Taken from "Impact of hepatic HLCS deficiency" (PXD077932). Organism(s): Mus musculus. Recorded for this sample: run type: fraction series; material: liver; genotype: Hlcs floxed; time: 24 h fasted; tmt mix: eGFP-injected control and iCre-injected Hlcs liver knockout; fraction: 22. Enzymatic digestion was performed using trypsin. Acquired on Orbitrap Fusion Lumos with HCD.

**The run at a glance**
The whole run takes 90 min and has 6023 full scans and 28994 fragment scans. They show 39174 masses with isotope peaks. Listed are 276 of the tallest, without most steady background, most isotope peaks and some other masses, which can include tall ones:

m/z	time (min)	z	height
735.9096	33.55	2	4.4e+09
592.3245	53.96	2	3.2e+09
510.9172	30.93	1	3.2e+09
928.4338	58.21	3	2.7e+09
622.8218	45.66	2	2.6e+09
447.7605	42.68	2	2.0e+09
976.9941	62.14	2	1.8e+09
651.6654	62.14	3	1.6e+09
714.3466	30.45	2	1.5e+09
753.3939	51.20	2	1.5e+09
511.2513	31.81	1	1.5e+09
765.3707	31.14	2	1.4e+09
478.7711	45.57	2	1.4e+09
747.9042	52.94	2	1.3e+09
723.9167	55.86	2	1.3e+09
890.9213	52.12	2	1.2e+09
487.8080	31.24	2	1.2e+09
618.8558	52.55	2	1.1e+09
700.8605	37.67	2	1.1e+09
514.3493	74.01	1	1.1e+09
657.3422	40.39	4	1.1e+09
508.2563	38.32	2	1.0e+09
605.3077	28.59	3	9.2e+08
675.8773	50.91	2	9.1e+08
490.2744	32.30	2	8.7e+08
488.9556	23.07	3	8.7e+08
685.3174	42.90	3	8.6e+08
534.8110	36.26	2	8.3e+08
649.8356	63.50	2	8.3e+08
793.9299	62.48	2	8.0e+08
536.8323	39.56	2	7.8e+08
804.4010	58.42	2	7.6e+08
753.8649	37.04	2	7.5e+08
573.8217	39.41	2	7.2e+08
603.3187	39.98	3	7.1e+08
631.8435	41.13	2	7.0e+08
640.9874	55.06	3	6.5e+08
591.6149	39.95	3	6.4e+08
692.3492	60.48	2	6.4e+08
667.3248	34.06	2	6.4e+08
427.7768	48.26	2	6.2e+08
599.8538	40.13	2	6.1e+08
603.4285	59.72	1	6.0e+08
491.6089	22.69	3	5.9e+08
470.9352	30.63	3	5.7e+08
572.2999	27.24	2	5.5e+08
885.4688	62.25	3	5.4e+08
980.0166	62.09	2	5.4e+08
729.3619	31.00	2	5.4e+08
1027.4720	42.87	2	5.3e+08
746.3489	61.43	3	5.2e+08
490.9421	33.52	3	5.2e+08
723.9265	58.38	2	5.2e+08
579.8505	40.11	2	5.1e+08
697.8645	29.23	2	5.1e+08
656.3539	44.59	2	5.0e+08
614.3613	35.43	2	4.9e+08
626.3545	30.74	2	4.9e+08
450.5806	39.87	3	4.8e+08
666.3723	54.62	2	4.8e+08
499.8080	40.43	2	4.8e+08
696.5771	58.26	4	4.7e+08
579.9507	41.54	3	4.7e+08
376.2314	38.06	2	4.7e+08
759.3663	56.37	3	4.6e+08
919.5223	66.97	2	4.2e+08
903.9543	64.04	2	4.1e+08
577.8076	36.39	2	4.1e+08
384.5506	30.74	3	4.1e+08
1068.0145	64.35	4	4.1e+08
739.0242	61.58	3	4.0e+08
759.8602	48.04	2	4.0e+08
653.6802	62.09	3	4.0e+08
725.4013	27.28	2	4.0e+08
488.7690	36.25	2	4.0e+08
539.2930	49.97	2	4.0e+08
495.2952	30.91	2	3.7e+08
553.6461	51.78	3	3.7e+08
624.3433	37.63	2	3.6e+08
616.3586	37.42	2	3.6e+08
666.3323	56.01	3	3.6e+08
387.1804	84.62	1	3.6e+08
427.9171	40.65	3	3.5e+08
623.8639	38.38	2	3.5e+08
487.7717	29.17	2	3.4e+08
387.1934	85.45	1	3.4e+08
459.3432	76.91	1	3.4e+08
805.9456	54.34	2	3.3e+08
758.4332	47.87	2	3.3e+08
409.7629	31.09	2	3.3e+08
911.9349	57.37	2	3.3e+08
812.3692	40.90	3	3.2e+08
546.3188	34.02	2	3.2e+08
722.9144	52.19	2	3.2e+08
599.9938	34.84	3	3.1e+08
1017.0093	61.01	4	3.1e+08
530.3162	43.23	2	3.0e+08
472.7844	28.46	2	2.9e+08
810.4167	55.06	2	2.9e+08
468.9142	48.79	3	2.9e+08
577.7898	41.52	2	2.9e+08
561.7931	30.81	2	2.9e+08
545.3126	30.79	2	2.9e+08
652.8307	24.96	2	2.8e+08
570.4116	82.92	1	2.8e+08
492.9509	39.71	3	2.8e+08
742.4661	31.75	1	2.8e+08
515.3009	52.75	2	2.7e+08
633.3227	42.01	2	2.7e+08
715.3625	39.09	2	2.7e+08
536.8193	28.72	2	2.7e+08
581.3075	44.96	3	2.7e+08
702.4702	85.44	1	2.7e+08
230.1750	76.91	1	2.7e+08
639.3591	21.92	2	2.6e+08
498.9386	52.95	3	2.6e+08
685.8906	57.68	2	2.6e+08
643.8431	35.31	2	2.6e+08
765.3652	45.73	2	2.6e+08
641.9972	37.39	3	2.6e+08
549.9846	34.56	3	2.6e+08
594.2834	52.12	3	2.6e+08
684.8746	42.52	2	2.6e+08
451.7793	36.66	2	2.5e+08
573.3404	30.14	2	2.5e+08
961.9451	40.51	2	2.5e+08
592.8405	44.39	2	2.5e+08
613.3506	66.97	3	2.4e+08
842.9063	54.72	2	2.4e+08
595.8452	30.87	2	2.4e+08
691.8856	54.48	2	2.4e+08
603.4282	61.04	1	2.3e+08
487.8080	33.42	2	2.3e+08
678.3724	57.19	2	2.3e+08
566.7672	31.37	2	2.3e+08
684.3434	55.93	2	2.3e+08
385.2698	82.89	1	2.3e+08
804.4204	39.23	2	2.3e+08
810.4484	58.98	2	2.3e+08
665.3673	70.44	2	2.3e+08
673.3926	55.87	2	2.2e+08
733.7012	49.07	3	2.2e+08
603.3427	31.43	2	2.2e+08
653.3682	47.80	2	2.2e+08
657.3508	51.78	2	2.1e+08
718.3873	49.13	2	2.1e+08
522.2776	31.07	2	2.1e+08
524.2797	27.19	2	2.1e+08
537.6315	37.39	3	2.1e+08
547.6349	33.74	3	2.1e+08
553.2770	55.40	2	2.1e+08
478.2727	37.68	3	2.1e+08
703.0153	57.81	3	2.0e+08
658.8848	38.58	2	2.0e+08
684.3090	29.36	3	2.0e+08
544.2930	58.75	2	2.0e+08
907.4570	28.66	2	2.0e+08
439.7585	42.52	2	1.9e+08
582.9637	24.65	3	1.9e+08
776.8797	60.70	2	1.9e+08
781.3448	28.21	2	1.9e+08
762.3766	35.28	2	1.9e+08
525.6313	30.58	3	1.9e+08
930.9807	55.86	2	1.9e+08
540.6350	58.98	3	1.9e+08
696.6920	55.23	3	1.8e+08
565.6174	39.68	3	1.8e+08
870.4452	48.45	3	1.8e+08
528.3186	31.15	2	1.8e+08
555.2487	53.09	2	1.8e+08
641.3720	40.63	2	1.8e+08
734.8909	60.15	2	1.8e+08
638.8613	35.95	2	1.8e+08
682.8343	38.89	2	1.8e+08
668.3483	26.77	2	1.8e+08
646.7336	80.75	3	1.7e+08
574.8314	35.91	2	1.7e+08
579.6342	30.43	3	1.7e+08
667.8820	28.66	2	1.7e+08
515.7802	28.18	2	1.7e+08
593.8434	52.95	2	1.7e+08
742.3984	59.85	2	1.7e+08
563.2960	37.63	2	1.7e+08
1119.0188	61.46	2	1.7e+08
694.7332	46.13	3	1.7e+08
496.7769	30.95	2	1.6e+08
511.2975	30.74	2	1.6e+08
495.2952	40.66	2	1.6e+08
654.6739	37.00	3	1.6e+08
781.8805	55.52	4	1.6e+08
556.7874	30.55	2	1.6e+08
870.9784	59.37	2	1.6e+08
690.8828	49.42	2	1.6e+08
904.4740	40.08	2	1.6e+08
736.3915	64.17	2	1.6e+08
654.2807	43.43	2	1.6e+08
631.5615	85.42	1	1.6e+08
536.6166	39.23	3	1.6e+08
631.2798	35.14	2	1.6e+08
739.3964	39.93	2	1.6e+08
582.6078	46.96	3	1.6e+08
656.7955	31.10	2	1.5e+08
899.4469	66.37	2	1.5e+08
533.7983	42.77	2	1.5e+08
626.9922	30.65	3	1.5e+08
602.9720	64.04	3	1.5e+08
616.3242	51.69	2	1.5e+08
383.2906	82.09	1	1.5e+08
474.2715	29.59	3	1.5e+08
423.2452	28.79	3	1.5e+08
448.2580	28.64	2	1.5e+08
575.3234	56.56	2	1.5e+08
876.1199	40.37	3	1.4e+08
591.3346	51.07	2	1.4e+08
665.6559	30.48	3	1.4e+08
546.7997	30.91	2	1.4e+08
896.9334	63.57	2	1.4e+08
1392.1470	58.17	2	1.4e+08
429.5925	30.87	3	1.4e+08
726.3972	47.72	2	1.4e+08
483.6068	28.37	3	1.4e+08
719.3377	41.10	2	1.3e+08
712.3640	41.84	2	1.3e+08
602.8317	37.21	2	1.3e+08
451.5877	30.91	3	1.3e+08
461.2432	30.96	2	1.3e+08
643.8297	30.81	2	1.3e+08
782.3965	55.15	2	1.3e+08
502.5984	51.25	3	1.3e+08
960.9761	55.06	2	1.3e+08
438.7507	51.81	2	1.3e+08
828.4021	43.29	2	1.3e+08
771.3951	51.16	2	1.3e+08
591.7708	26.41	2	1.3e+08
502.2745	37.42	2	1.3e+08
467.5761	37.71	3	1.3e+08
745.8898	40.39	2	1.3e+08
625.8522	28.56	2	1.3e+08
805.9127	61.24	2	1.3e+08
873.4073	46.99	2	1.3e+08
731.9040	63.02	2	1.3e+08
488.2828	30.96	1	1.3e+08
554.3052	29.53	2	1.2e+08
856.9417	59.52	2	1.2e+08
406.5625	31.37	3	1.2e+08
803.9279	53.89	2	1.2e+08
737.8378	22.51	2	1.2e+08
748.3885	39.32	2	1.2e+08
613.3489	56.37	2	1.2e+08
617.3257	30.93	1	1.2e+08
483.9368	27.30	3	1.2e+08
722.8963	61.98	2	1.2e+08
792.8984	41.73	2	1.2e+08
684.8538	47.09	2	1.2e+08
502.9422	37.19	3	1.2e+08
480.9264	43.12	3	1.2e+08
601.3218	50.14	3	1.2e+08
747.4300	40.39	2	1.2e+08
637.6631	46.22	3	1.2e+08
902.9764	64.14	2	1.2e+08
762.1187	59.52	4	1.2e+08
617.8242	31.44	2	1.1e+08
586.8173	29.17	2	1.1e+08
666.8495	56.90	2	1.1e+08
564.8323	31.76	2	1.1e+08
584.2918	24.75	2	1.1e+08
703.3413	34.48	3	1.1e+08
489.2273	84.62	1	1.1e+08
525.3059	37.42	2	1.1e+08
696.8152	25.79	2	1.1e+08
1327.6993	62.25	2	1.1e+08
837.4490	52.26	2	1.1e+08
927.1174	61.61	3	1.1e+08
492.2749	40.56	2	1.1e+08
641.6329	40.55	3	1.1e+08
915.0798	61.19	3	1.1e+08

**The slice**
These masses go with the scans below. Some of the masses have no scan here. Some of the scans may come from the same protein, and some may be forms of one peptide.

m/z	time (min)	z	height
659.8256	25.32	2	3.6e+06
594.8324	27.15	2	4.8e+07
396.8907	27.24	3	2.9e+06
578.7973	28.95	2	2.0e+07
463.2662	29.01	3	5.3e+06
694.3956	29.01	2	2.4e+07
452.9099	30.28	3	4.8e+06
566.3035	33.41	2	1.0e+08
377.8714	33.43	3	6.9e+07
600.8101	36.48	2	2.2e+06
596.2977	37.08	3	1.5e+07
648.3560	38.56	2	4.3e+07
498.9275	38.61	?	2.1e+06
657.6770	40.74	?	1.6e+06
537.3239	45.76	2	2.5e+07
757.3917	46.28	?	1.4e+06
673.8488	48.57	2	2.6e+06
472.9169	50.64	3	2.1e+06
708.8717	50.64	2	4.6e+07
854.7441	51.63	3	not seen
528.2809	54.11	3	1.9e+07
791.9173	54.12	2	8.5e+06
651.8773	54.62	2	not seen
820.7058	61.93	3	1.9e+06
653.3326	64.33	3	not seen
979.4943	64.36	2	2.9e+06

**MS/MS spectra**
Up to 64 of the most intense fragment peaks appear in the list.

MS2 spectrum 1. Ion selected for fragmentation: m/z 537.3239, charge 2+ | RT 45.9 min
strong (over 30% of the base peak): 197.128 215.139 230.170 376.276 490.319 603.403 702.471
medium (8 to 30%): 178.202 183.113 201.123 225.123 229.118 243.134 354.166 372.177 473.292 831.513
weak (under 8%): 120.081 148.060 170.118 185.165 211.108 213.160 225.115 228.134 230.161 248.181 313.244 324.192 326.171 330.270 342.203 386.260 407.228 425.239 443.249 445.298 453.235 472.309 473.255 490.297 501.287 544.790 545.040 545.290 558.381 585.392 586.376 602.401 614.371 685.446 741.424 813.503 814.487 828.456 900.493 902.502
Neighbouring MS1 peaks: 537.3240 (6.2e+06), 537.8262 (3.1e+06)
Call: EIEVLNK[+229.1629]
Reliability: very high, 99%
Source protein: Obg-like ATPase 1 (Ola1, Q9CZ30)
Peak labels: 603.403 = y3 | 490.319 = y2 | 215.139 = a2 | 376.276 = y1 | 702.471 = y4 | 230.170 = intact tag | 831.513 = y5 | 225.123 = b2-H2O | 243.134 = b2 | 372.177 = b3 | 354.166 = b3-H2O | 473.292 = y2-NH3 | 201.123 = internal EV-CO | 229.118 = internal EV | 586.376 = y3-NH3 | 813.503 = y5-H2O | 185.165 = internal VL-CO | 211.108 = internal EV-H2O | 342.203 = internal IEV | 585.392 = y3-H2O | 453.235 = b4-H2O | 472.309 = y2-H2O | 228.134 = internal LN | 213.160 = internal VL | 324.192 = internal IEV-H2O | 814.487 = y5-NH3 | 685.446 = y4-NH3

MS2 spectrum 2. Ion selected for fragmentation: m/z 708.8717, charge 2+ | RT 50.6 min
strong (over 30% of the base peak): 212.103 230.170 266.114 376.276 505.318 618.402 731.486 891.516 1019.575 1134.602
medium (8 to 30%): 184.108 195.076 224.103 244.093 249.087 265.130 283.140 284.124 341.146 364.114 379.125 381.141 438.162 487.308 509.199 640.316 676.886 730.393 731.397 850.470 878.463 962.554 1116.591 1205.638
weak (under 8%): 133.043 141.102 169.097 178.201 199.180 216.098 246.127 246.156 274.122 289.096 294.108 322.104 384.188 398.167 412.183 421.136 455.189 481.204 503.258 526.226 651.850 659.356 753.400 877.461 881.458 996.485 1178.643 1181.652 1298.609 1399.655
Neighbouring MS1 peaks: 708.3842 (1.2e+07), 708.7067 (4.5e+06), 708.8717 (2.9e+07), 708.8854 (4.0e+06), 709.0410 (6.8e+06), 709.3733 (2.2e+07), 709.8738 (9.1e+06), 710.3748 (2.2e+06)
Call: NPADGAC[+57.0215]LLEK[+229.1629]
Reliability: very high, 99%
Source protein: Ester hydrolase C11orf54 homolog (Q91V76)
Peak labels: 618.402 = y3 | 505.318 = y2 | 891.516 = y5 | 376.276 = y1 | 731.486 = y4 | 1134.602 = y8 | 1019.575 = y7 | 266.114 = b3-NH3 | 230.170 = intact tag | 212.103 = b2 | 284.124 = internal PAD | 1205.638 = y9 | 195.076 = b2-NH3 | 962.554 = y6 | 438.162 = b5-NH3 | 265.130 = b3-H2O | 184.108 = a2 | 381.141 = b4-NH3 | 283.140 = b3 | 341.146 = internal PADG | 487.308 = y2-H2O | 509.199 = b6-NH3 | 1116.591 = y8-H2O | 244.093 = internal ADG | 398.167 = b4 | 412.183 = internal PADGA | 141.102 = internal PA-CO | 289.096 = internal GAC[+57.0215] | 246.127 = internal C[+57.0215]L-CO | 526.226 = b6 | 169.097 = internal PA | 133.043 = imm(C(cam)) | 274.122 = internal C[+57.0215]L | 455.189 = b5 | 651.850 = y10²⁺

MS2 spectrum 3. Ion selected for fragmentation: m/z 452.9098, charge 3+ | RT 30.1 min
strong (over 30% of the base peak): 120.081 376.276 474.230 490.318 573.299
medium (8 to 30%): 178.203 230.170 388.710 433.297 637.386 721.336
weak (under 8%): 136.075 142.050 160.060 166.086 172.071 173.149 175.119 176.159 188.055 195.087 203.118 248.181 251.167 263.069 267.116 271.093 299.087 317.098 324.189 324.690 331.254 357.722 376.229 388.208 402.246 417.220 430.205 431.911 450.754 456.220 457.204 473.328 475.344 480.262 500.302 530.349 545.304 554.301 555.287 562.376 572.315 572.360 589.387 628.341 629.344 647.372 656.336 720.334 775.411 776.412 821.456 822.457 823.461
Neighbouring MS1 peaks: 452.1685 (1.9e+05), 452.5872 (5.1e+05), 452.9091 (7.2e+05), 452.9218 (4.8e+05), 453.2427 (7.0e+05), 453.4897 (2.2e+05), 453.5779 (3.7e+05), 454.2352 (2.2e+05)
Call: RTTDVM[+15.9949]FGGK[+229.1629]
Reliability: very high, 99%
Source protein: S-adenosylhomocysteine hydrolase-like protein 1 (Ahcyl1, Q80SW1)
Peak labels: 474.230 = b4 | 573.299 = b5 | 490.318 = y3 | 120.081 = imm(F) | 376.276 = y1 | 433.297 = y2 | 637.386 = y4 | 230.170 = intact tag | 720.334 = b6 | 656.336 = b6-CH4SO | 457.204 = b4-NH3 | 545.304 = a5 | 456.220 = b4-H2O | 555.287 = b5-H2O

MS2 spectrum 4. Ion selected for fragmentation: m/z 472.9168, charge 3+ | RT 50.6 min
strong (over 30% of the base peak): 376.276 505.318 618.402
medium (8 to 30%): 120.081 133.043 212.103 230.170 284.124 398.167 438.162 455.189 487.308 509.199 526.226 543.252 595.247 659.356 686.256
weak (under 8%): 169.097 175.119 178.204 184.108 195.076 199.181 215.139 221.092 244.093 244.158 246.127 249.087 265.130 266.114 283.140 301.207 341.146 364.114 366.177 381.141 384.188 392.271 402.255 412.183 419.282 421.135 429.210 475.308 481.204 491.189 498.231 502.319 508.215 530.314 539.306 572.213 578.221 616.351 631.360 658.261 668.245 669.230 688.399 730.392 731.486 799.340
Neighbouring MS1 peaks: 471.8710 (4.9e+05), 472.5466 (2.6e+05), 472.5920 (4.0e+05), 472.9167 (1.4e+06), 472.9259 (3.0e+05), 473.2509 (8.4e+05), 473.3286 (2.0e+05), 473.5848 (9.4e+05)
The same neutral mass as scan 2, at another charge and at about the same time. Shared peaks include scan 2's b3, b4, b5, b6, y1, y2, y3 and y4.
Call: NPADGAC[+57.0215]LLEK[+229.1629]
Reliability: very high, 99%
Source protein: Ester hydrolase C11orf54 homolog (Q91V76)
Peak labels: 505.318 = y2 | 376.276 = y1 | 618.402 = y3 | 526.226 = b6 | 487.308 = y2-H2O | 230.170 = intact tag | 133.043 = imm(C(cam)) | 509.199 = b6-NH3 | 455.189 = b5 | 212.103 = b2 | 284.124 = internal PAD | 686.256 = b7 | 438.162 = b5-NH3 | 398.167 = b4 | 498.231 = a6 | 412.183 = internal PADGA | 669.230 = b7-NH3 | 266.114 = b3-NH3 | 341.146 = internal PADG | 283.140 = b3 | 731.486 = y4 | 244.158 = y2-H2O²⁺ | 195.076 = b2-NH3 | 572.213 = internal PADGAC[+57.0215] | 381.141 = b4-NH3 | 508.215 = b6-H2O | 265.130 = b3-H2O | 244.093 = internal ADG | 799.340 = b8 | 658.261 = a7 | 668.245 = b7-H2O | 184.108 = a2 | 169.097 = internal PA

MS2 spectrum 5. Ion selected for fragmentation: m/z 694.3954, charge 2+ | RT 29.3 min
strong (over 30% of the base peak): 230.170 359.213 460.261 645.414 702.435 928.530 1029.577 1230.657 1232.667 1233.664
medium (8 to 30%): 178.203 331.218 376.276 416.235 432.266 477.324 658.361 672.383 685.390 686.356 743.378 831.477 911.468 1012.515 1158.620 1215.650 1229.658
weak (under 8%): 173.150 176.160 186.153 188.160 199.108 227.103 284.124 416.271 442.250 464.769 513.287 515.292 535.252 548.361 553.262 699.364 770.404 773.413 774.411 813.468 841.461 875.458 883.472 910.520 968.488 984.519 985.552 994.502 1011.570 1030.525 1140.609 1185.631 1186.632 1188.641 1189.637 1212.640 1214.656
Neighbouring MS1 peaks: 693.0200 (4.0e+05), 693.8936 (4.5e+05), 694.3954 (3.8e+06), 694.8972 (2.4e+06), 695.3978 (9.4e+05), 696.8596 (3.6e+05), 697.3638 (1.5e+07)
Call: [+229.1629]-ETPEGPATK[+229.1629]
Reliability: very high, 99%
Source protein: Mitochondrial antiviral-signaling protein (Mavs, Q8VCF0)
Peak labels: 928.530 = y7 | 702.435 = y5 | 359.213 = b1 | 460.261 = b2 | 230.170 = intact tag | 645.414 = y4 | 1029.577 = y8 | 686.356 = b4 | 376.276 = y1 | 432.266 = a2 | 685.390 = parent-H2O²⁺ | 477.324 = y2 | 331.218 = a1 | 743.378 = b5 | 831.477 = y6 | 911.468 = b7 | 1012.515 = b8 | 658.361 = a4 | 883.472 = a7 | 910.520 = y7-H2O | 548.361 = y3 | 813.468 = y6-H2O | 515.292 = y8²⁺ | 984.519 = a8 | 994.502 = b8-H2O | 199.108 = internal TP | 227.103 = internal PE | 442.250 = b2-H2O | 1011.570 = y8-H2O | 464.769 = y7²⁺ | 553.262 = internal PEGPAT | 284.124 = internal PEG

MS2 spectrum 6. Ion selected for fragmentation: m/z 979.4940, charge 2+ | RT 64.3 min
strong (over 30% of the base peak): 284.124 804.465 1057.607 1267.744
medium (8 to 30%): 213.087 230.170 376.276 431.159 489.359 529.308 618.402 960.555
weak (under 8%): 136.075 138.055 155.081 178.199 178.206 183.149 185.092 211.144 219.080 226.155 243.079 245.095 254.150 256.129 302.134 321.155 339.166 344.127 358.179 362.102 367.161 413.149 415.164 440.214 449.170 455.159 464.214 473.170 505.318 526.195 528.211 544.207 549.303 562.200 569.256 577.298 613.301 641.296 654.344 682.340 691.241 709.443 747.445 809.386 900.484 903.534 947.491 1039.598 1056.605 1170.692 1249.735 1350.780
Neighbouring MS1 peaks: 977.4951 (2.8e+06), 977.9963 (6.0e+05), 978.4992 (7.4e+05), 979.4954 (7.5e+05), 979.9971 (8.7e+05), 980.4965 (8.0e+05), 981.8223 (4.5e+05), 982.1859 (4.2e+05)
Call: [+42.0106]-SMPDAM[+15.9949]PLPGVGEELK[+229.1629]
Reliability: very high, 99%
Source protein: S-adenosylhomocysteine hydrolase-like protein 1 (Ahcyl1, Q80SW1)
Peak labels: 1057.607 = y8 | 284.124 = internal PDA | 1267.744 = y10 | 804.465 = y5 | 431.159 = internal PDAM[+15.9949] | 376.276 = y1 | 213.087 = internal PD | 489.359 = y2 | 618.402 = y3 | 230.170 = intact tag | 529.308 = y8²⁺ | 960.555 = y7 | 903.534 = y6 | 473.170 = b4 | 243.079 = b2-H2O | 1039.598 = y8-H2O | 1170.692 = y9 | 747.445 = y4 | 544.207 = b5 | 183.149 = internal PL-CO | 254.150 = internal PGV | 947.491 = parent-CH4SO²⁺ | 641.296 = internal PDAM[+15.9949]PL | 415.164 = internal MPDA | 569.256 = internal PGVGEE | 155.081 = internal PG | 1350.780 = y11-CH4SO | 245.095 = internal M[+15.9949]P | 344.127 = internal MPD | 358.179 = internal M[+15.9949]PL | 185.092 = internal PD-CO | 455.159 = b4-H2O | 1249.735 = y10-H2O | 528.211 = internal PDAM[+15.9949]P | 219.080 = internal AM[+15.9949] | 440.214 = internal PGVGE | 211.144 = internal PL | 526.195 = b5-H2O | 691.241 = b6

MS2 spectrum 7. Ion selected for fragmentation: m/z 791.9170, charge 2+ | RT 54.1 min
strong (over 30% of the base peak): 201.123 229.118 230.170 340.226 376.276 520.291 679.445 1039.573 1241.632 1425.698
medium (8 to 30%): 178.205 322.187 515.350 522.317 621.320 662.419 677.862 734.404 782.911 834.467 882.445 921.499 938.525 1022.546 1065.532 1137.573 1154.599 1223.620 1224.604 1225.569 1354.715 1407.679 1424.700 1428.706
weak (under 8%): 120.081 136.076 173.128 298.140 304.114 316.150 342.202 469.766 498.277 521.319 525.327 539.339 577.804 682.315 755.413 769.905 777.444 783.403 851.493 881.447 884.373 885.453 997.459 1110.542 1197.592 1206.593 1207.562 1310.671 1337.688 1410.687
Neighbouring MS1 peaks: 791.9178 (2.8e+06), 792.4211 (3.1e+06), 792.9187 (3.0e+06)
Call: DIISDTSGDFRK[+229.1629]
Reliability: very high, 99%
Source protein: Annexin A2 (Anxa2, P07356)
Peak labels: 201.123 = a2 | 1241.632 = y9 | 520.291 = y7²⁺ | 679.445 = y3 | 229.118 = b2 | 230.170 = intact tag | 1039.573 = y7 | 376.276 = y1 | 677.862 = y10²⁺ | 734.404 = y11²⁺ | 1224.604 = y9-NH3 | 1354.715 = y10 | 1154.599 = y8 | 662.419 = y3-NH3 | 938.525 = y6 | 921.499 = y6-NH3 | 1022.546 = y7-NH3 | 621.320 = y9²⁺ | 834.467 = y5-NH3 | 782.911 = parent-H2O²⁺ | 515.350 = y2-NH3 | 1137.573 = y8-NH3 | 1223.620 = y9-H2O | 1207.562 = b11 | 777.444 = y4-NH3 | 342.202 = b3 | 783.403 = parent-NH3²⁺ | 1337.688 = y10-NH3 | 851.493 = y5 | 298.140 = internal ISD-H2O | 469.766 = y6²⁺ | 316.150 = internal ISD | 120.081 = imm(F) | 577.804 = y8²⁺ | 304.114 = internal SDT

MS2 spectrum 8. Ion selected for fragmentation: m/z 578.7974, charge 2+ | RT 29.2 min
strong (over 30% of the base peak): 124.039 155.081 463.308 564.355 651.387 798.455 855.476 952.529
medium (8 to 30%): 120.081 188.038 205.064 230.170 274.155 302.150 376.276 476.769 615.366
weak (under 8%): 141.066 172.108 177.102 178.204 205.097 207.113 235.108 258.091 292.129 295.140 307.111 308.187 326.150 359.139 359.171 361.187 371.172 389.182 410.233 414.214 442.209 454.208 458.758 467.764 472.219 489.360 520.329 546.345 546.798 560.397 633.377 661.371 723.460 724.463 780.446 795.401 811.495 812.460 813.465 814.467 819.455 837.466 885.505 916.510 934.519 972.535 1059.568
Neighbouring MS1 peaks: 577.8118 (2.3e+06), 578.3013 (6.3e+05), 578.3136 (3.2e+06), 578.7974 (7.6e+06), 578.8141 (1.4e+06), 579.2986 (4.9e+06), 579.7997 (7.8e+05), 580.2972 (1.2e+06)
Call: GM[+15.9949]PGFSTSK[+229.1629]
Reliability: very high, 99%
Source protein: Isovaleryl-CoA dehydrogenase, mitochondrial (Ivd, Q9JHI5)
Peak labels: 651.387 = y4 | 855.476 = y6 | 564.355 = y3 | 463.308 = y2 | 952.529 = y7 | 155.081 = internal PG | 798.455 = y5 | 376.276 = y1 | 476.769 = y7²⁺ | 302.150 = internal PGF | 120.081 = imm(F) | 230.170 = intact tag | 205.064 = b2 | 633.377 = y4-H2O | 442.209 = b5-CH4SO | 389.182 = internal PGFS | 467.764 = y7-H2O²⁺ | 546.798 = parent-CH4SO²⁺ | 837.466 = y6-H2O | 934.519 = y7-H2O | 295.140 = b4-CH4SO | 546.345 = y3-H2O | 235.108 = internal FS | 359.139 = b4 | 177.102 = internal GF-CO | 780.446 = y5-H2O | 207.113 = internal FS-CO | 292.129 = internal GFS | 205.097 = internal GF | 141.066 = b2-CH4SO

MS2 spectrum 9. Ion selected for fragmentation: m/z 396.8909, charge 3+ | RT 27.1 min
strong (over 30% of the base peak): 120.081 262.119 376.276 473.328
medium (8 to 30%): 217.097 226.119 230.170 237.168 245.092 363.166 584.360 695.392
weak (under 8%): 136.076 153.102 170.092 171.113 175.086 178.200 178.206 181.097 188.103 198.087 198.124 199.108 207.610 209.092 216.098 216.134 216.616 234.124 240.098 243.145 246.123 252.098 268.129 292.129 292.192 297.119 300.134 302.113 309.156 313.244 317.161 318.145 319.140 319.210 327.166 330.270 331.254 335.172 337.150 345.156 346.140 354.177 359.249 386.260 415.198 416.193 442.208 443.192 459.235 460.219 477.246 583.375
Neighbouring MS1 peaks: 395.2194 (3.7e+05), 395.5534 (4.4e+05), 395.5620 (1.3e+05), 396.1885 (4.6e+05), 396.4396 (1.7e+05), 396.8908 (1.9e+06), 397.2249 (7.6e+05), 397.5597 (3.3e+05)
Call: FNTPQQPK[+229.1629]
Reliability: very high, 98%
Source protein: Obg-like ATPase 1 (Ola1, Q9CZ30)
Peak labels: 473.328 = y2 | 376.276 = y1 | 262.119 = b2 | 120.081 = imm(F) | 230.170 = intact tag | 226.119 = internal PQ | 363.166 = b3 | 584.360 = y3-NH3 | 237.168 = y2²⁺ | 245.092 = b2-NH3 | 181.097 = internal TP-H2O | 198.124 = internal PQ-CO | 345.156 = b3-H2O | 216.098 = internal NT | 234.124 = a2 | 309.156 = internal TPQ-H2O | 199.108 = internal TP | 346.140 = b3-NH3 | 327.166 = internal TPQ | 442.208 = b4-H2O | 354.177 = internal PQQ | 171.113 = internal TP-CO | 335.172 = a3 | 460.219 = b4 | 443.192 = b4-NH3 | 359.249 = y1-NH3 | 198.087 = internal NT-H2O | 583.375 = y3-H2O | 188.103 = internal NT-CO

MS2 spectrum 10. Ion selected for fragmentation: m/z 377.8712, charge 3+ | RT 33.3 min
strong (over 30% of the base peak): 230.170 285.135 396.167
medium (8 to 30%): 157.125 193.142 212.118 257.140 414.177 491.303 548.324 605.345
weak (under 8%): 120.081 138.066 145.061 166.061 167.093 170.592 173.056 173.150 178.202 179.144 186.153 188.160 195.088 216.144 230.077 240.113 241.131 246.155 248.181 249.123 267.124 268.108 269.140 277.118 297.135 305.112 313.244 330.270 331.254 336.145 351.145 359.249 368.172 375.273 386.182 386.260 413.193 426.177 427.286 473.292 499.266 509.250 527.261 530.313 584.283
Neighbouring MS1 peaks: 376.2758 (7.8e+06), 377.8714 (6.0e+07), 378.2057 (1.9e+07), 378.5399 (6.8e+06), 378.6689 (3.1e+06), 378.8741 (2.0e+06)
Call: HFELGGDK[+229.1629]
Reliability: very high, 98%
Source protein: Large ribosomal subunit protein eL42 (Rpl36a, P83882)
Peak labels: 396.167 = b3-H2O | 285.135 = b2 | 230.170 = intact tag | 414.177 = b3 | 257.140 = a2 | 491.303 = y2 | 548.324 = y3 | 605.345 = y4 | 120.081 = imm(F) | 527.261 = b4 | 473.292 = y2-H2O | 267.124 = b2-H2O | 173.056 = internal GD | 277.118 = internal FE | 145.061 = internal GD-CO | 246.155 = y2²⁺ | 359.249 = y1-NH3 | 499.266 = a4 | 249.123 = internal FE-CO | 530.313 = y3-H2O | 584.283 = b5 | 509.250 = b4-H2O | 386.182 = a3 | 230.077 = internal GGD

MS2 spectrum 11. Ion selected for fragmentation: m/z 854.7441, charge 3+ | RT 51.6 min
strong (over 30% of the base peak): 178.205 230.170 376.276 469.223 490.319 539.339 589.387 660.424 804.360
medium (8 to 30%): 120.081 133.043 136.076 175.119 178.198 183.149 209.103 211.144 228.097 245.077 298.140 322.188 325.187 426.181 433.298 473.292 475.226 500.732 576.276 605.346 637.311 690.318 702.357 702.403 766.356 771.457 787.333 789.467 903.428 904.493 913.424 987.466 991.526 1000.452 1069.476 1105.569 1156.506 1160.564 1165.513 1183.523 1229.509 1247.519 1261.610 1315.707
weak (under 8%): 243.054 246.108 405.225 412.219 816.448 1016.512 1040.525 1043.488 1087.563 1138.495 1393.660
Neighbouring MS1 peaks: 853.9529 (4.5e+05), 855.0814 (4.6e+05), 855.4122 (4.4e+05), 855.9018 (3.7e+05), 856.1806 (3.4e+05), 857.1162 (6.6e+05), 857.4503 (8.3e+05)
Call: AHIM[+15.9949]PAEFSSC[+57.0215]PLNSDEAVNK[+229.1629]
Reliability: very high, 99%
Source protein: Ester hydrolase C11orf54 homolog (Q91V76)
Peak labels: 376.276 = y1 | 490.319 = y2 | 589.387 = y3 | 230.170 = intact tag | 660.424 = y4 | 469.223 = b4 | 766.356 = b7 | 991.526 = y7 | 1105.569 = y8 | 913.424 = b8 | 789.467 = y5 | 904.493 = y6 | 322.188 = b3 | 209.103 = b2 | 183.149 = internal PL-CO | 1229.509 = b11-H2O | 325.187 = internal PLN | 1069.476 = b10-H2O | 120.081 = imm(F) | 133.043 = imm(C(cam)) | 1315.707 = y10 | 1247.519 = b11 | 211.144 = internal PL | 1183.523 = b11-CH4SO | 771.457 = y5-H2O | 298.140 = internal PAE | 637.311 = b6 | 702.357 = b7-CH4SO | 473.292 = y2-NH3 | 245.077 = internal DE | 1000.452 = b9 | 500.732 = b9²⁺ | 412.219 = internal PLNS | 405.225 = b4-CH4SO | 1087.563 = y8-H2O | 1393.660 = b13-CH4SO

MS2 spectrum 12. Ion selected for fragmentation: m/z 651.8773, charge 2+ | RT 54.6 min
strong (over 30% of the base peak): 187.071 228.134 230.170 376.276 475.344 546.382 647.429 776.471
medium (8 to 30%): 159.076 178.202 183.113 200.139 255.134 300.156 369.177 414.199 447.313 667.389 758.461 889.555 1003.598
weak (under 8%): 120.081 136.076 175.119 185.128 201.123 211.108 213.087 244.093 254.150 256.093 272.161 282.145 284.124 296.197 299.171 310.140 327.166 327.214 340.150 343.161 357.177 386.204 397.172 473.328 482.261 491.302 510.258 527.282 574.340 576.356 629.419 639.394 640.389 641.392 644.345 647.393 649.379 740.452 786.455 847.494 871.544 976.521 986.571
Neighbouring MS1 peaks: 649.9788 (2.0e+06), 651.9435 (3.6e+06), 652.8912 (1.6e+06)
Call: DALNIETAVK[+229.1629]
Reliability: very high, 99%
Source protein: Annexin A2 (Anxa2, P07356)
Peak labels: 376.276 = y1 | 776.471 = y5 | 647.429 = y4 | 475.344 = y2 | 546.382 = y3 | 228.134 = internal LN | 230.170 = intact tag | 187.071 = b2 | 889.555 = y6 | 300.156 = b3 | 758.461 = y5-H2O | 200.139 = internal LN-CO | 414.199 = b4 | 159.076 = a2 | 1003.598 = y7 | 527.282 = b5 | 397.172 = b4-NH3 | 282.145 = b3-H2O | 629.419 = y4-H2O | 299.171 = internal ALN | 386.204 = a4 | 272.161 = a3 | 986.571 = y7-NH3 | 357.177 = internal NIE | 185.128 = internal AL | 510.258 = b5-NH3 | 871.544 = y6-H2O

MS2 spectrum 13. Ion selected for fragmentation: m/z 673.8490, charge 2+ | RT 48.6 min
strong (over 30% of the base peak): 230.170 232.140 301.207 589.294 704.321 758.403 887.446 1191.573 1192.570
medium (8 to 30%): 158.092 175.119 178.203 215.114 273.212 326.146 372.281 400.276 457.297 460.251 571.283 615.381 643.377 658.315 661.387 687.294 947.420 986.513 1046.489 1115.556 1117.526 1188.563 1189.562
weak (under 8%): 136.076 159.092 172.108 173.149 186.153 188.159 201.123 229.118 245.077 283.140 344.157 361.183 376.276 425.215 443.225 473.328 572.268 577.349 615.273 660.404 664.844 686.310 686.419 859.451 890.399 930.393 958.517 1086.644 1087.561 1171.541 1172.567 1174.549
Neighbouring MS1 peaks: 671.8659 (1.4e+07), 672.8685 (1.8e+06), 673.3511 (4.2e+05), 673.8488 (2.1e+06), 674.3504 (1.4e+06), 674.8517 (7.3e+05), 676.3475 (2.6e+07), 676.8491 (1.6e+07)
Call: no reliable match

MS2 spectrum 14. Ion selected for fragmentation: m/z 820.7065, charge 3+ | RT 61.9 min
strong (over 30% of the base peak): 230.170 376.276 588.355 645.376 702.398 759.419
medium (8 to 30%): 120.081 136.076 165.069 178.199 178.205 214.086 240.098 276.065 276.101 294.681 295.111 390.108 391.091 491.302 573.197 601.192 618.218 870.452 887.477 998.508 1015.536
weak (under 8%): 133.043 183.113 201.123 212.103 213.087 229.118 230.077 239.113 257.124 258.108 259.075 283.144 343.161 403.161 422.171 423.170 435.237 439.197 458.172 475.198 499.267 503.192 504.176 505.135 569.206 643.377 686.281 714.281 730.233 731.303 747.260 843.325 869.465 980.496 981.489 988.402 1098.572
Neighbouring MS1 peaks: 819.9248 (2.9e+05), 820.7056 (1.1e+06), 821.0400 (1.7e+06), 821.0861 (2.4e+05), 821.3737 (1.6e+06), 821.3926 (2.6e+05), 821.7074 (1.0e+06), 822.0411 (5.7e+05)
Call: IDC[+57.0215]DNLEQYFM[+15.9949]QQGGGPDK[+229.1629]
Reliability: very high, 99%
Source protein: ATP-dependent RNA helicase DDX1 (Ddx1, Q91VR5)
Peak labels: 759.419 = y6 | 376.276 = y1 | 588.355 = y3 | 702.398 = y5 | 230.170 = intact tag | 645.376 = y4 | 120.081 = imm(F) | 870.452 = y7-NH3 | 491.302 = y2 | 618.218 = b5 | 136.076 = imm(Y) | 276.065 = internal DC[+57.0215] | 887.477 = y7 | 294.681 = y3²⁺ | 390.108 = internal C[+57.0215]DN | 276.101 = internal M[+15.9949]Q | 998.508 = y8-NH3 | 601.192 = b5-NH3 | 240.098 = internal EQ-H2O | 391.091 = internal DC[+57.0215]D | 1015.536 = y8 | 295.111 = internal FM[+15.9949] | 133.043 = imm(C(cam)) | 505.135 = internal DC[+57.0215]DN | 503.192 = internal C[+57.0215]DNL | 988.402 = b8 | 230.077 = internal DN | 731.303 = b6 | 423.170 = internal FM[+15.9949]Q | 458.172 = internal YFM[+15.9949] | 343.161 = internal DNL | 212.103 = internal GGP | 869.465 = y7-H2O | 258.108 = internal EQ | 229.118 = b2 | 499.267 = y8-H2O²⁺ | 201.123 = a2 | 504.176 = b4 | 213.087 = internal PD | 257.124 = internal QQ | 714.281 = b6-NH3 | 1098.572 = y9-CH4SO | 843.325 = b7-NH3 | 435.237 = y7-H2O²⁺ | 439.197 = internal QYF

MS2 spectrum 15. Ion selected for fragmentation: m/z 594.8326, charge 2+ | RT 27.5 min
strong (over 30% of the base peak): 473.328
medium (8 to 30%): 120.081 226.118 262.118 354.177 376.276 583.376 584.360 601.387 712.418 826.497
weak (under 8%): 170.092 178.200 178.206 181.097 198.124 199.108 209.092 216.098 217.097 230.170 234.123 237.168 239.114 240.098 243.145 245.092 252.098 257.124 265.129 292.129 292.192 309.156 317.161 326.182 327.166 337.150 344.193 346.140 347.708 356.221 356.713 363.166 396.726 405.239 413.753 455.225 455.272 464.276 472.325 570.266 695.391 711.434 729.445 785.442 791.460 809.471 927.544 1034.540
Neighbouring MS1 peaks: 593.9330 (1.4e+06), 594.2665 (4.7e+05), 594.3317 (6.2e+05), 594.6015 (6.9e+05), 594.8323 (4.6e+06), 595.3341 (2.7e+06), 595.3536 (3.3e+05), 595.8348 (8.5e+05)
The same neutral mass as scan 9, at another charge and at about the same time. Recurring here: that scan's b2, b3, y1 and y2.
Call: FNTPQQPK[+229.1629]
Reliability: very high, 99%
Source protein: Obg-like ATPase 1 (Ola1, Q9CZ30)
Peak labels: 473.328 = y2 | 826.497 = y5 | 226.118 = internal PQ | 584.360 = y3-NH3 | 376.276 = y1 | 262.118 = b2 | 601.387 = y3 | 354.177 = internal PQQ | 120.081 = imm(F) | 583.376 = y3-H2O | 712.418 = y4-NH3 | 230.170 = intact tag | 413.753 = y5²⁺ | 729.445 = y4 | 309.156 = internal TPQ-H2O | 245.092 = b2-NH3 | 198.124 = internal PQ-CO | 405.239 = y5-NH3²⁺ | 363.166 = b3 | 257.124 = internal QQ | 216.098 = internal NT | 181.097 = internal TP-H2O | 455.272 = y6-H2O²⁺ | 234.123 = a2 | 927.544 = y6 | 455.225 = internal TPQQ | 809.471 = y5-NH3 | 346.140 = b3-NH3 | 711.434 = y4-H2O | 464.276 = y6²⁺ | 199.108 = internal TP | 327.166 = internal TPQ | 356.713 = y4-NH3²⁺ | 570.266 = b5-H2O

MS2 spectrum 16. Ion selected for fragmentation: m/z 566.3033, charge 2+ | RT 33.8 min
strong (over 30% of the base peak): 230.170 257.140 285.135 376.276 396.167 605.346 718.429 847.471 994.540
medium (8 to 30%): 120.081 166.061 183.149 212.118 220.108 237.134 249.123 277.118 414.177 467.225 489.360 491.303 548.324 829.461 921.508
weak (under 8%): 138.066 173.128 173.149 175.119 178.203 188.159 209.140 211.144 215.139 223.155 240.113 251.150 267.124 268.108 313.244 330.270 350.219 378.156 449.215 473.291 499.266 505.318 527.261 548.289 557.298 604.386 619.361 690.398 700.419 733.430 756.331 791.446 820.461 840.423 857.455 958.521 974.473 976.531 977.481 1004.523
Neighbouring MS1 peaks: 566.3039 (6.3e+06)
The same neutral mass as scan 10, at another charge. Shared peaks include scan 10's b2, b3, b4, y2, y3 and y4.
Call: HFELGGDK[+229.1629]
Reliability: very high, 99%
Source protein: Large ribosomal subunit protein eL42 (Rpl36a, P83882)
Peak labels: 257.140 = a2 | 605.346 = y4 | 847.471 = y6 | 285.135 = b2 | 376.276 = y1 | 396.167 = b3-H2O | 718.429 = y5 | 994.540 = y7 | 230.170 = intact tag | 829.461 = y6-H2O | 548.324 = y3 | 414.177 = b3 | 120.081 = imm(F) | 277.118 = internal FE | 249.123 = internal FE-CO | 491.303 = y2 | 527.261 = b4 | 557.298 = parent-H2O²⁺ | 499.266 = a4 | 756.331 = b7 | 700.419 = y5-H2O | 267.124 = b2-H2O | 976.531 = y7-H2O | 473.291 = y2-H2O

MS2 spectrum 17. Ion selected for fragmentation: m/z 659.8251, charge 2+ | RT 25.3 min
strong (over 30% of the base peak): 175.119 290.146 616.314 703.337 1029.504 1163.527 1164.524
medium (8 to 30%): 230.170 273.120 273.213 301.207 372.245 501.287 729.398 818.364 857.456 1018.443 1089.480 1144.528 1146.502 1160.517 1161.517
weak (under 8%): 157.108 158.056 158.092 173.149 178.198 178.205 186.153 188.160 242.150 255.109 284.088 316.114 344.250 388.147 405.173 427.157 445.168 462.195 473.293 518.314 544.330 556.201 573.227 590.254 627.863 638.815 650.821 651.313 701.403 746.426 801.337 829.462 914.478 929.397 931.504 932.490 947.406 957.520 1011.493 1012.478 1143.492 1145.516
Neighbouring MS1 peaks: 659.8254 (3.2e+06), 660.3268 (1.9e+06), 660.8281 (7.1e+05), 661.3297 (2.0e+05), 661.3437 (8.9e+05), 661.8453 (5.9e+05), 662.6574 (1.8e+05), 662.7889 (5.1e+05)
Call: [+229.1629]-AAEDIQGDDR
Reliability: very high, 99%
Source protein: Platelet-activating factor acetylhydrolase IB subunit alpha2 (Pafah1b2, Q61206)
Peak labels: 616.314 = b4 | 290.146 = y2 | 703.337 = y6 | 175.119 = y1 | 1029.504 = b8 | 230.170 = intact tag | 729.398 = b5 | 1018.443 = y9 | 301.207 = b1 | 857.456 = b6 | 1144.528 = b9 | 501.287 = b3 | 818.364 = y7 | 273.213 = a1 | 372.245 = b2 | 273.120 = y2-NH3 | 158.092 = y1-NH3 | 947.406 = y8 | 445.168 = y4-NH3 | 914.478 = b7 | 650.821 = parent-H2O²⁺ | 462.195 = y4 | 701.403 = a5 | 829.462 = a6 | 573.227 = y5-NH3 | 590.254 = y5 | 473.293 = a3 | 344.250 = a2 | 316.114 = internal AED | 1012.478 = b8-NH3 | 388.147 = y3-NH3 | 405.173 = y3 | 651.313 = parent-NH3²⁺ | 242.150 = internal IQ | 801.337 = y7-NH3 | 1011.493 = b8-H2O | 157.108 = y1-H2O | 929.397 = y8-H2O

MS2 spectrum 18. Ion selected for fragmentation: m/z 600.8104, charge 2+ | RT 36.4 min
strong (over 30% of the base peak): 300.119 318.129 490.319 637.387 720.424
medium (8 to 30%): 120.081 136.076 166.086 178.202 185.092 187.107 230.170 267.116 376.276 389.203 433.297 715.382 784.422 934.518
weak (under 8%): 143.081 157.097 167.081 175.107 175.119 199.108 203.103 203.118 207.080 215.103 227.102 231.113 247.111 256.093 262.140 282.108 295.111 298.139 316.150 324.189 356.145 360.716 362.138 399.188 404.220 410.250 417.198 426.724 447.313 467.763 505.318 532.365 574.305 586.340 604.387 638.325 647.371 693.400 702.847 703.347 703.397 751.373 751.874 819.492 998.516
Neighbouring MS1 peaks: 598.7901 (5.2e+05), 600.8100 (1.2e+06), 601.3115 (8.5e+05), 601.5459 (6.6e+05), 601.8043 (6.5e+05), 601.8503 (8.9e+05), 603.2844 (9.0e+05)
Against scan 3, the neutral mass is about 156.10 Da lighter. Recurring here: that scan's y1, y2, y3 and y4. Moved by the same mass: scan 3's b4 to 318.129 (b3 here), b5 to 417.198 (b4 here).
Call: TTDVM[+15.9949]FGGK[+229.1629]
Reliability: very high, 99%
Source protein: S-adenosylhomocysteine hydrolase-like protein 1 (Ahcyl1, Q80SW1)
Peak labels: 637.387 = y4 | 490.319 = y3 | 720.424 = y5-CH4SO | 318.129 = b3 | 300.119 = b3-H2O | 433.297 = y2 | 230.170 = intact tag | 376.276 = y1 | 185.092 = b2-H2O | 784.422 = y5 | 187.107 = internal DV-CO | 267.116 = internal M[+15.9949]F-CO | 120.081 = imm(F) | 934.518 = y7-CH4SO | 389.203 = a4 | 203.103 = b2 | 175.107 = a2 | 819.492 = y6-CH4SO | 362.138 = internal DVM[+15.9949] | 247.111 = internal VM[+15.9949] | 215.103 = internal DV | 417.198 = b4 | 295.111 = internal M[+15.9949]F | 998.516 = y7 | 298.139 = internal TDV-H2O | 399.188 = b4-H2O | 316.150 = internal TDV

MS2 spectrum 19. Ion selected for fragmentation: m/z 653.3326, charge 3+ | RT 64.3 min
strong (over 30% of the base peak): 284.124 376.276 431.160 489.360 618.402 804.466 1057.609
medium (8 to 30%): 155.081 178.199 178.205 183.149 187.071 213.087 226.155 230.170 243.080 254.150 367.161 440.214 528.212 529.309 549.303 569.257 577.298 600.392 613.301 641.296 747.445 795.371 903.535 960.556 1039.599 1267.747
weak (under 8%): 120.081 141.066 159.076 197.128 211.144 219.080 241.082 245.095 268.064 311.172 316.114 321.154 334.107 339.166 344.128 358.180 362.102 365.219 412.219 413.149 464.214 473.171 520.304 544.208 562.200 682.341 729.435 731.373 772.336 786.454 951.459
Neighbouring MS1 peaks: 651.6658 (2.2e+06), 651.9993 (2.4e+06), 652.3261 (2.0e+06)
Same neutral mass as scan 6, at another charge and at about the same time. Recurring here: scan 6's y3, y4, y5, y6, y7, y8, y8²⁺ and y10.
Call: [+42.0106]-SMPDAM[+15.9949]PLPGVGEELK[+229.1629]
Reliability: very high, 99%
Source protein: S-adenosylhomocysteine hydrolase-like protein 1 (Ahcyl1, Q80SW1)
Peak labels: 376.276 = y1 | 1057.609 = y8 | 489.360 = y2 | 431.160 = internal PDAM[+15.9949] | 804.466 = y5 | 284.124 = internal PDA | 618.402 = y3 | 230.170 = intact tag | 155.081 = internal PG | 213.087 = internal PD | 641.296 = internal PDAM[+15.9949]PL | 960.556 = y7 | 528.212 = internal PDAM[+15.9949]P | 529.309 = y8²⁺ | 747.445 = y4 | 187.071 = internal DA | 183.149 = internal PL-CO | 243.080 = b2-H2O | 254.150 = internal PGV | 569.257 = internal PGVGEE | 600.392 = y3-H2O | 903.535 = y6 | 1267.747 = y10 | 1039.599 = y8-H2O | 440.214 = internal PGVGE | 544.208 = b5 | 159.076 = internal DA-CO | 358.180 = internal M[+15.9949]PL | 311.172 = internal PGVG | 520.304 = y8-H2O²⁺ | 786.454 = y5-H2O | 245.095 = internal M[+15.9949]P | 473.171 = b4 | 334.107 = internal DAM[+15.9949] | 211.144 = internal PL | 729.435 = y4-H2O | 316.114 = internal GEE | 344.128 = internal MPD | 365.219 = y4-H2O²⁺ | 219.080 = internal AM[+15.9949]

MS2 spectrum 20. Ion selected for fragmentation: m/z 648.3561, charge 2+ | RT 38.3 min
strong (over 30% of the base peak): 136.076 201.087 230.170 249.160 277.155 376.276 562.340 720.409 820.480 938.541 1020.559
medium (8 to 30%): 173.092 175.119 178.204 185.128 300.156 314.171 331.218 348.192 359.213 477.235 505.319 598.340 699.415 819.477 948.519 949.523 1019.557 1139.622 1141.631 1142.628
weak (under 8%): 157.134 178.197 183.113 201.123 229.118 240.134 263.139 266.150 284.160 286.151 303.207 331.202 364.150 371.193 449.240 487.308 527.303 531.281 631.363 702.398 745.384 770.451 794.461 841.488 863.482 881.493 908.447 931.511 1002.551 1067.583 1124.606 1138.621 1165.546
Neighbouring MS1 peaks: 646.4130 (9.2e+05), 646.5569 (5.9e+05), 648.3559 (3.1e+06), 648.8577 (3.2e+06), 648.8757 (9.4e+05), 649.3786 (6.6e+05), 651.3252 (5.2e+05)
Call: YLAEVASGEK[+229.1629]
Reliability: very high, 99%
Source protein: 14-3-3 protein eta (Ywhah, P68510)
Peak labels: 720.409 = y5 | 249.160 = a2 | 136.076 = imm(Y) | 277.155 = b2 | 230.170 = intact tag | 376.276 = y1 | 562.340 = y3 | 201.087 = internal AE | 819.477 = y6 | 348.192 = b3 | 300.156 = internal AEV | 505.319 = y2 | 1019.557 = y8 | 314.171 = internal LAE | 185.128 = internal LA | 948.519 = y7 | 173.092 = internal AE-CO | 477.235 = b4 | 702.398 = y5-H2O | 201.123 = internal EV-CO | 449.240 = a4 | 229.118 = internal EV | 631.363 = y4-H2O | 371.193 = internal AEVA | 157.134 = internal LA-CO | 487.308 = y2-H2O

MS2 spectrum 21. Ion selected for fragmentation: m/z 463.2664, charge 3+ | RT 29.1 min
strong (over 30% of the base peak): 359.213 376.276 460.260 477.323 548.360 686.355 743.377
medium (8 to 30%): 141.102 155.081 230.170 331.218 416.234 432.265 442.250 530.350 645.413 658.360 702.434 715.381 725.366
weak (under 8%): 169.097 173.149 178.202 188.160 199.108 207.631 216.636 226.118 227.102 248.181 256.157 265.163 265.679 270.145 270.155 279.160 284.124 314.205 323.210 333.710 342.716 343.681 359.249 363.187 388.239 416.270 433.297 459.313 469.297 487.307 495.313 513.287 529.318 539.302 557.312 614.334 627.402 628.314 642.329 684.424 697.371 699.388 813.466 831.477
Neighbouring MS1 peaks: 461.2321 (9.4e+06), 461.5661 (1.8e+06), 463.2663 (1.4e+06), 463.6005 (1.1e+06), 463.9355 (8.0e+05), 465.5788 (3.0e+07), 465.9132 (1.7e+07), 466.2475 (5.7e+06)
Same neutral mass as scan 5, in a different charge state and at about the same time. The peaks in common include scan 5's b4, b5, y1, y2, y3, y4, y5 and y6.
Call: [+229.1629]-ETPEGPATK[+229.1629]
Reliability: very high, 99%
Source protein: Mitochondrial antiviral-signaling protein (Mavs, Q8VCF0)
Peak labels: 460.260 = b2 | 477.323 = y2 | 743.377 = b5 | 548.360 = y3 | 376.276 = y1 | 686.355 = b4 | 359.213 = b1 | 230.170 = intact tag | 658.360 = a4 | 530.350 = y3-H2O | 432.265 = a2 | 645.413 = y4 | 725.366 = b5-H2O | 442.250 = b2-H2O | 141.102 = internal PA-CO | 702.434 = y5 | 155.081 = internal GP | 331.218 = a1 | 715.381 = a5 | 314.205 = y4-H2O²⁺ | 227.102 = internal PE | 169.097 = internal PA | 459.313 = y2-H2O | 627.402 = y4-H2O | 323.210 = y4²⁺ | 226.118 = internal GPA | 199.108 = internal TP | 284.124 = internal PEG | 270.145 = internal PAT | 557.312 = b3 | 684.424 = y5-H2O | 265.679 = y3-H2O²⁺ | 539.302 = b3-H2O | 342.716 = y5-H2O²⁺ | 831.477 = y6 | 813.466 = y6-H2O | 359.249 = y1-NH3 | 529.318 = a3

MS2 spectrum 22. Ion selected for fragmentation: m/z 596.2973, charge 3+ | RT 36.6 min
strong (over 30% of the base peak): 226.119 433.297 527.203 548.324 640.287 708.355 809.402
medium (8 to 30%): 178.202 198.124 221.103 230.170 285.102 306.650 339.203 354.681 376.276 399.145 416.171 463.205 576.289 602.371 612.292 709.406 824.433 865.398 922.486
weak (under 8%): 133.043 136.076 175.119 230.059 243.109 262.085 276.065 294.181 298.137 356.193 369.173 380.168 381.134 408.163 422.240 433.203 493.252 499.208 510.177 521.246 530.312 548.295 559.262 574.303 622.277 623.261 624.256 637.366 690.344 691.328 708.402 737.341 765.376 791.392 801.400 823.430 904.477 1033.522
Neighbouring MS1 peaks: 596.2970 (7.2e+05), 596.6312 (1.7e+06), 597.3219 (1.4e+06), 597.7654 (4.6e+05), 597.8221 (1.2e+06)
Call: M[+15.9949]HNQIPQITC[+57.0215]DGK[+229.1629]
Reliability: high, 95%
Source protein: ATP-dependent RNA helicase DDX1 (Ddx1, Q91VR5)
Peak labels: 640.287 = b5 | 433.297 = y2 | 548.324 = y3 | 809.402 = y5 | 708.355 = y4 | 527.203 = b4 | 226.119 = internal PQ | 612.292 = a5 | 922.486 = y6 | 865.398 = b7 | 285.102 = b2 | 376.276 = y1 | 230.170 = intact tag | 576.289 = b5-CH4SO | 399.145 = b3 | 221.103 = b2-CH4SO | 463.205 = b4-CH4SO | 339.203 = internal QIP | 198.124 = internal PQ-CO | 354.681 = y4²⁺ | 801.400 = b7-CH4SO | 623.261 = b5-NH3 | 499.208 = a4 | 133.043 = imm(C(cam)) | 243.109 = internal NQ | 530.312 = y3-H2O | 791.392 = y5-H2O | 622.277 = b5-H2O | 691.328 = y4-NH3 | 356.193 = internal NQI | 381.134 = b3-H2O | 1033.522 = y7-NH3 | 276.065 = internal C[+57.0215]D | 433.203 = b7²⁺ | 737.341 = b6 | 262.085 = internal TC[+57.0215] | 380.168 = internal HNQ | 369.173 = b6²⁺ | 493.252 = internal HNQI | 690.344 = y4-H2O | 574.303 = y8²⁺ | 510.177 = b4-NH3 | 904.477 = y6-H2O

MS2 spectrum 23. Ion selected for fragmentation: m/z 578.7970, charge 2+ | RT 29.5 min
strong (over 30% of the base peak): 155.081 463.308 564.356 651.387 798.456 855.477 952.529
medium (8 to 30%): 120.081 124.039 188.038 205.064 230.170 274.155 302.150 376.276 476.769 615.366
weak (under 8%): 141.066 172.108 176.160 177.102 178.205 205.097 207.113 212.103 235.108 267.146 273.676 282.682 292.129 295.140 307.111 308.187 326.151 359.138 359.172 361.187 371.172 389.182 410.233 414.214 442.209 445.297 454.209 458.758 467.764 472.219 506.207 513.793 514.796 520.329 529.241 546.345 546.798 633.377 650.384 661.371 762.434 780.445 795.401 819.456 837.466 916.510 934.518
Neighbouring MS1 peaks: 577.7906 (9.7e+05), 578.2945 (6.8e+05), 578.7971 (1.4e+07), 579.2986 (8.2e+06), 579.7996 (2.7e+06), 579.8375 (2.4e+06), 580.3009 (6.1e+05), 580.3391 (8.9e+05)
The same precursor as scan 8 and at about the same time. Recurring here: scan 8's y1, y2, y3, y4, y5, y6, y7 and y7²⁺.
Call: GM[+15.9949]PGFSTSK[+229.1629]
Reliability: very high, 99%
Source protein: Isovaleryl-CoA dehydrogenase, mitochondrial (Ivd, Q9JHI5)
Peak labels: 651.387 = y4 | 855.477 = y6 | 564.356 = y3 | 463.308 = y2 | 952.529 = y7 | 155.081 = internal PG | 798.456 = y5 | 376.276 = y1 | 476.769 = y7²⁺ | 302.150 = internal PGF | 120.081 = imm(F) | 230.170 = intact tag | 205.064 = b2 | 442.209 = b5-CH4SO | 633.377 = y4-H2O | 389.182 = internal PGFS | 546.798 = parent-CH4SO²⁺ | 837.466 = y6-H2O | 467.764 = y7-H2O²⁺ | 295.140 = b4-CH4SO | 359.138 = b4 | 934.518 = y7-H2O | 177.102 = internal GF-CO | 546.345 = y3-H2O | 780.445 = y5-H2O | 235.108 = internal FS | 529.241 = b6-CH4SO | 141.066 = b2-CH4SO | 292.129 = internal GFS | 207.113 = internal FS-CO | 205.097 = internal GF | 506.207 = b5 | 445.297 = y2-H2O

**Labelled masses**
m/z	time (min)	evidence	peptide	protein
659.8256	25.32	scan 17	[+229.1629]-AAEDIQGDDR	Pafah1b2
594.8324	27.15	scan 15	FNTPQQPK[+229.1629]	Ola1
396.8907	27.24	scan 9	FNTPQQPK[+229.1629]	Ola1
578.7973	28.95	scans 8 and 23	GM[+15.9949]PGFSTSK[+229.1629]	Ivd
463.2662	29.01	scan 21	[+229.1629]-ETPEGPATK[+229.1629]	Mavs
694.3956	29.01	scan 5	[+229.1629]-ETPEGPATK[+229.1629]	Mavs
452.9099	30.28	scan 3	RTTDVM[+15.9949]FGGK[+229.1629]	Ahcyl1
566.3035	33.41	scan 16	HFELGGDK[+229.1629]	Rpl36a
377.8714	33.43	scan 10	HFELGGDK[+229.1629]	Rpl36a
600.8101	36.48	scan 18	TTDVM[+15.9949]FGGK[+229.1629]	Ahcyl1
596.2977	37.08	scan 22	M[+15.9949]HNQIPQITC[+57.0215]DGK[+229.1629]	Ddx1
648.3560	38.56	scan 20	YLAEVASGEK[+229.1629]	Ywhah
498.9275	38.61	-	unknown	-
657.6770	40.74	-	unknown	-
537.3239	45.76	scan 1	EIEVLNK[+229.1629]	Ola1
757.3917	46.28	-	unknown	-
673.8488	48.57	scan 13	unknown	-
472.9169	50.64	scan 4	NPADGAC[+57.0215]LLEK[+229.1629]	Ester hydrolase C11orf54 homolog (Q91V76)
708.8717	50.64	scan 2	NPADGAC[+57.0215]LLEK[+229.1629]	Ester hydrolase C11orf54 homolog (Q91V76)
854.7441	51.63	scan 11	AHIM[+15.9949]PAEFSSC[+57.0215]PLNSDEAVNK[+229.1629]	Ester hydrolase C11orf54 homolog (Q91V76)
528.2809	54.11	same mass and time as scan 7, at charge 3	DIISDTSGDFRK[+229.1629]	Anxa2
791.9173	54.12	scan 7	DIISDTSGDFRK[+229.1629]	Anxa2
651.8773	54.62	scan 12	DALNIETAVK[+229.1629]	Anxa2
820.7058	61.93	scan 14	IDC[+57.0215]DNLEQYFM[+15.9949]QQGGGPDK[+229.1629]	Ddx1
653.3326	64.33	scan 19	[+42.0106]-SMPDAM[+15.9949]PLPGVGEELK[+229.1629]	Ahcyl1
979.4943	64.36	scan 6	[+42.0106]-SMPDAM[+15.9949]PLPGVGEELK[+229.1629]	Ahcyl1

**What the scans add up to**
- Scans 1, 9 and 15: 2 peptides of Obg-like ATPase 1 (Ola1, Q9CZ30). These scans cover residues 210-216 and 387-394 of its 396 residues.
- Scans 2, 4 and 11: 2 peptides of Ester hydrolase C11orf54 homolog (Q91V76). These scans cover residues 134-144 and 216-236 of its 315 residues.
- Scans 3, 6, 18 and 19: 3 peptides of S-adenosylhomocysteine hydrolase-like protein 1 (Ahcyl1, Q80SW1). These scans cover residues 2-17 and 303-312 of its 530 residues.
- Scans 7 and 12: 2 peptides of Annexin A2 (Anxa2, P07356). These scans cover residues 38-47 and 158-169 of its 339 residues.
- Scans 14 and 22: 2 peptides of ATP-dependent RNA helicase DDX1 (Ddx1, Q91VR5). These scans cover residues 387-399 and 517-535 of its 740 residues.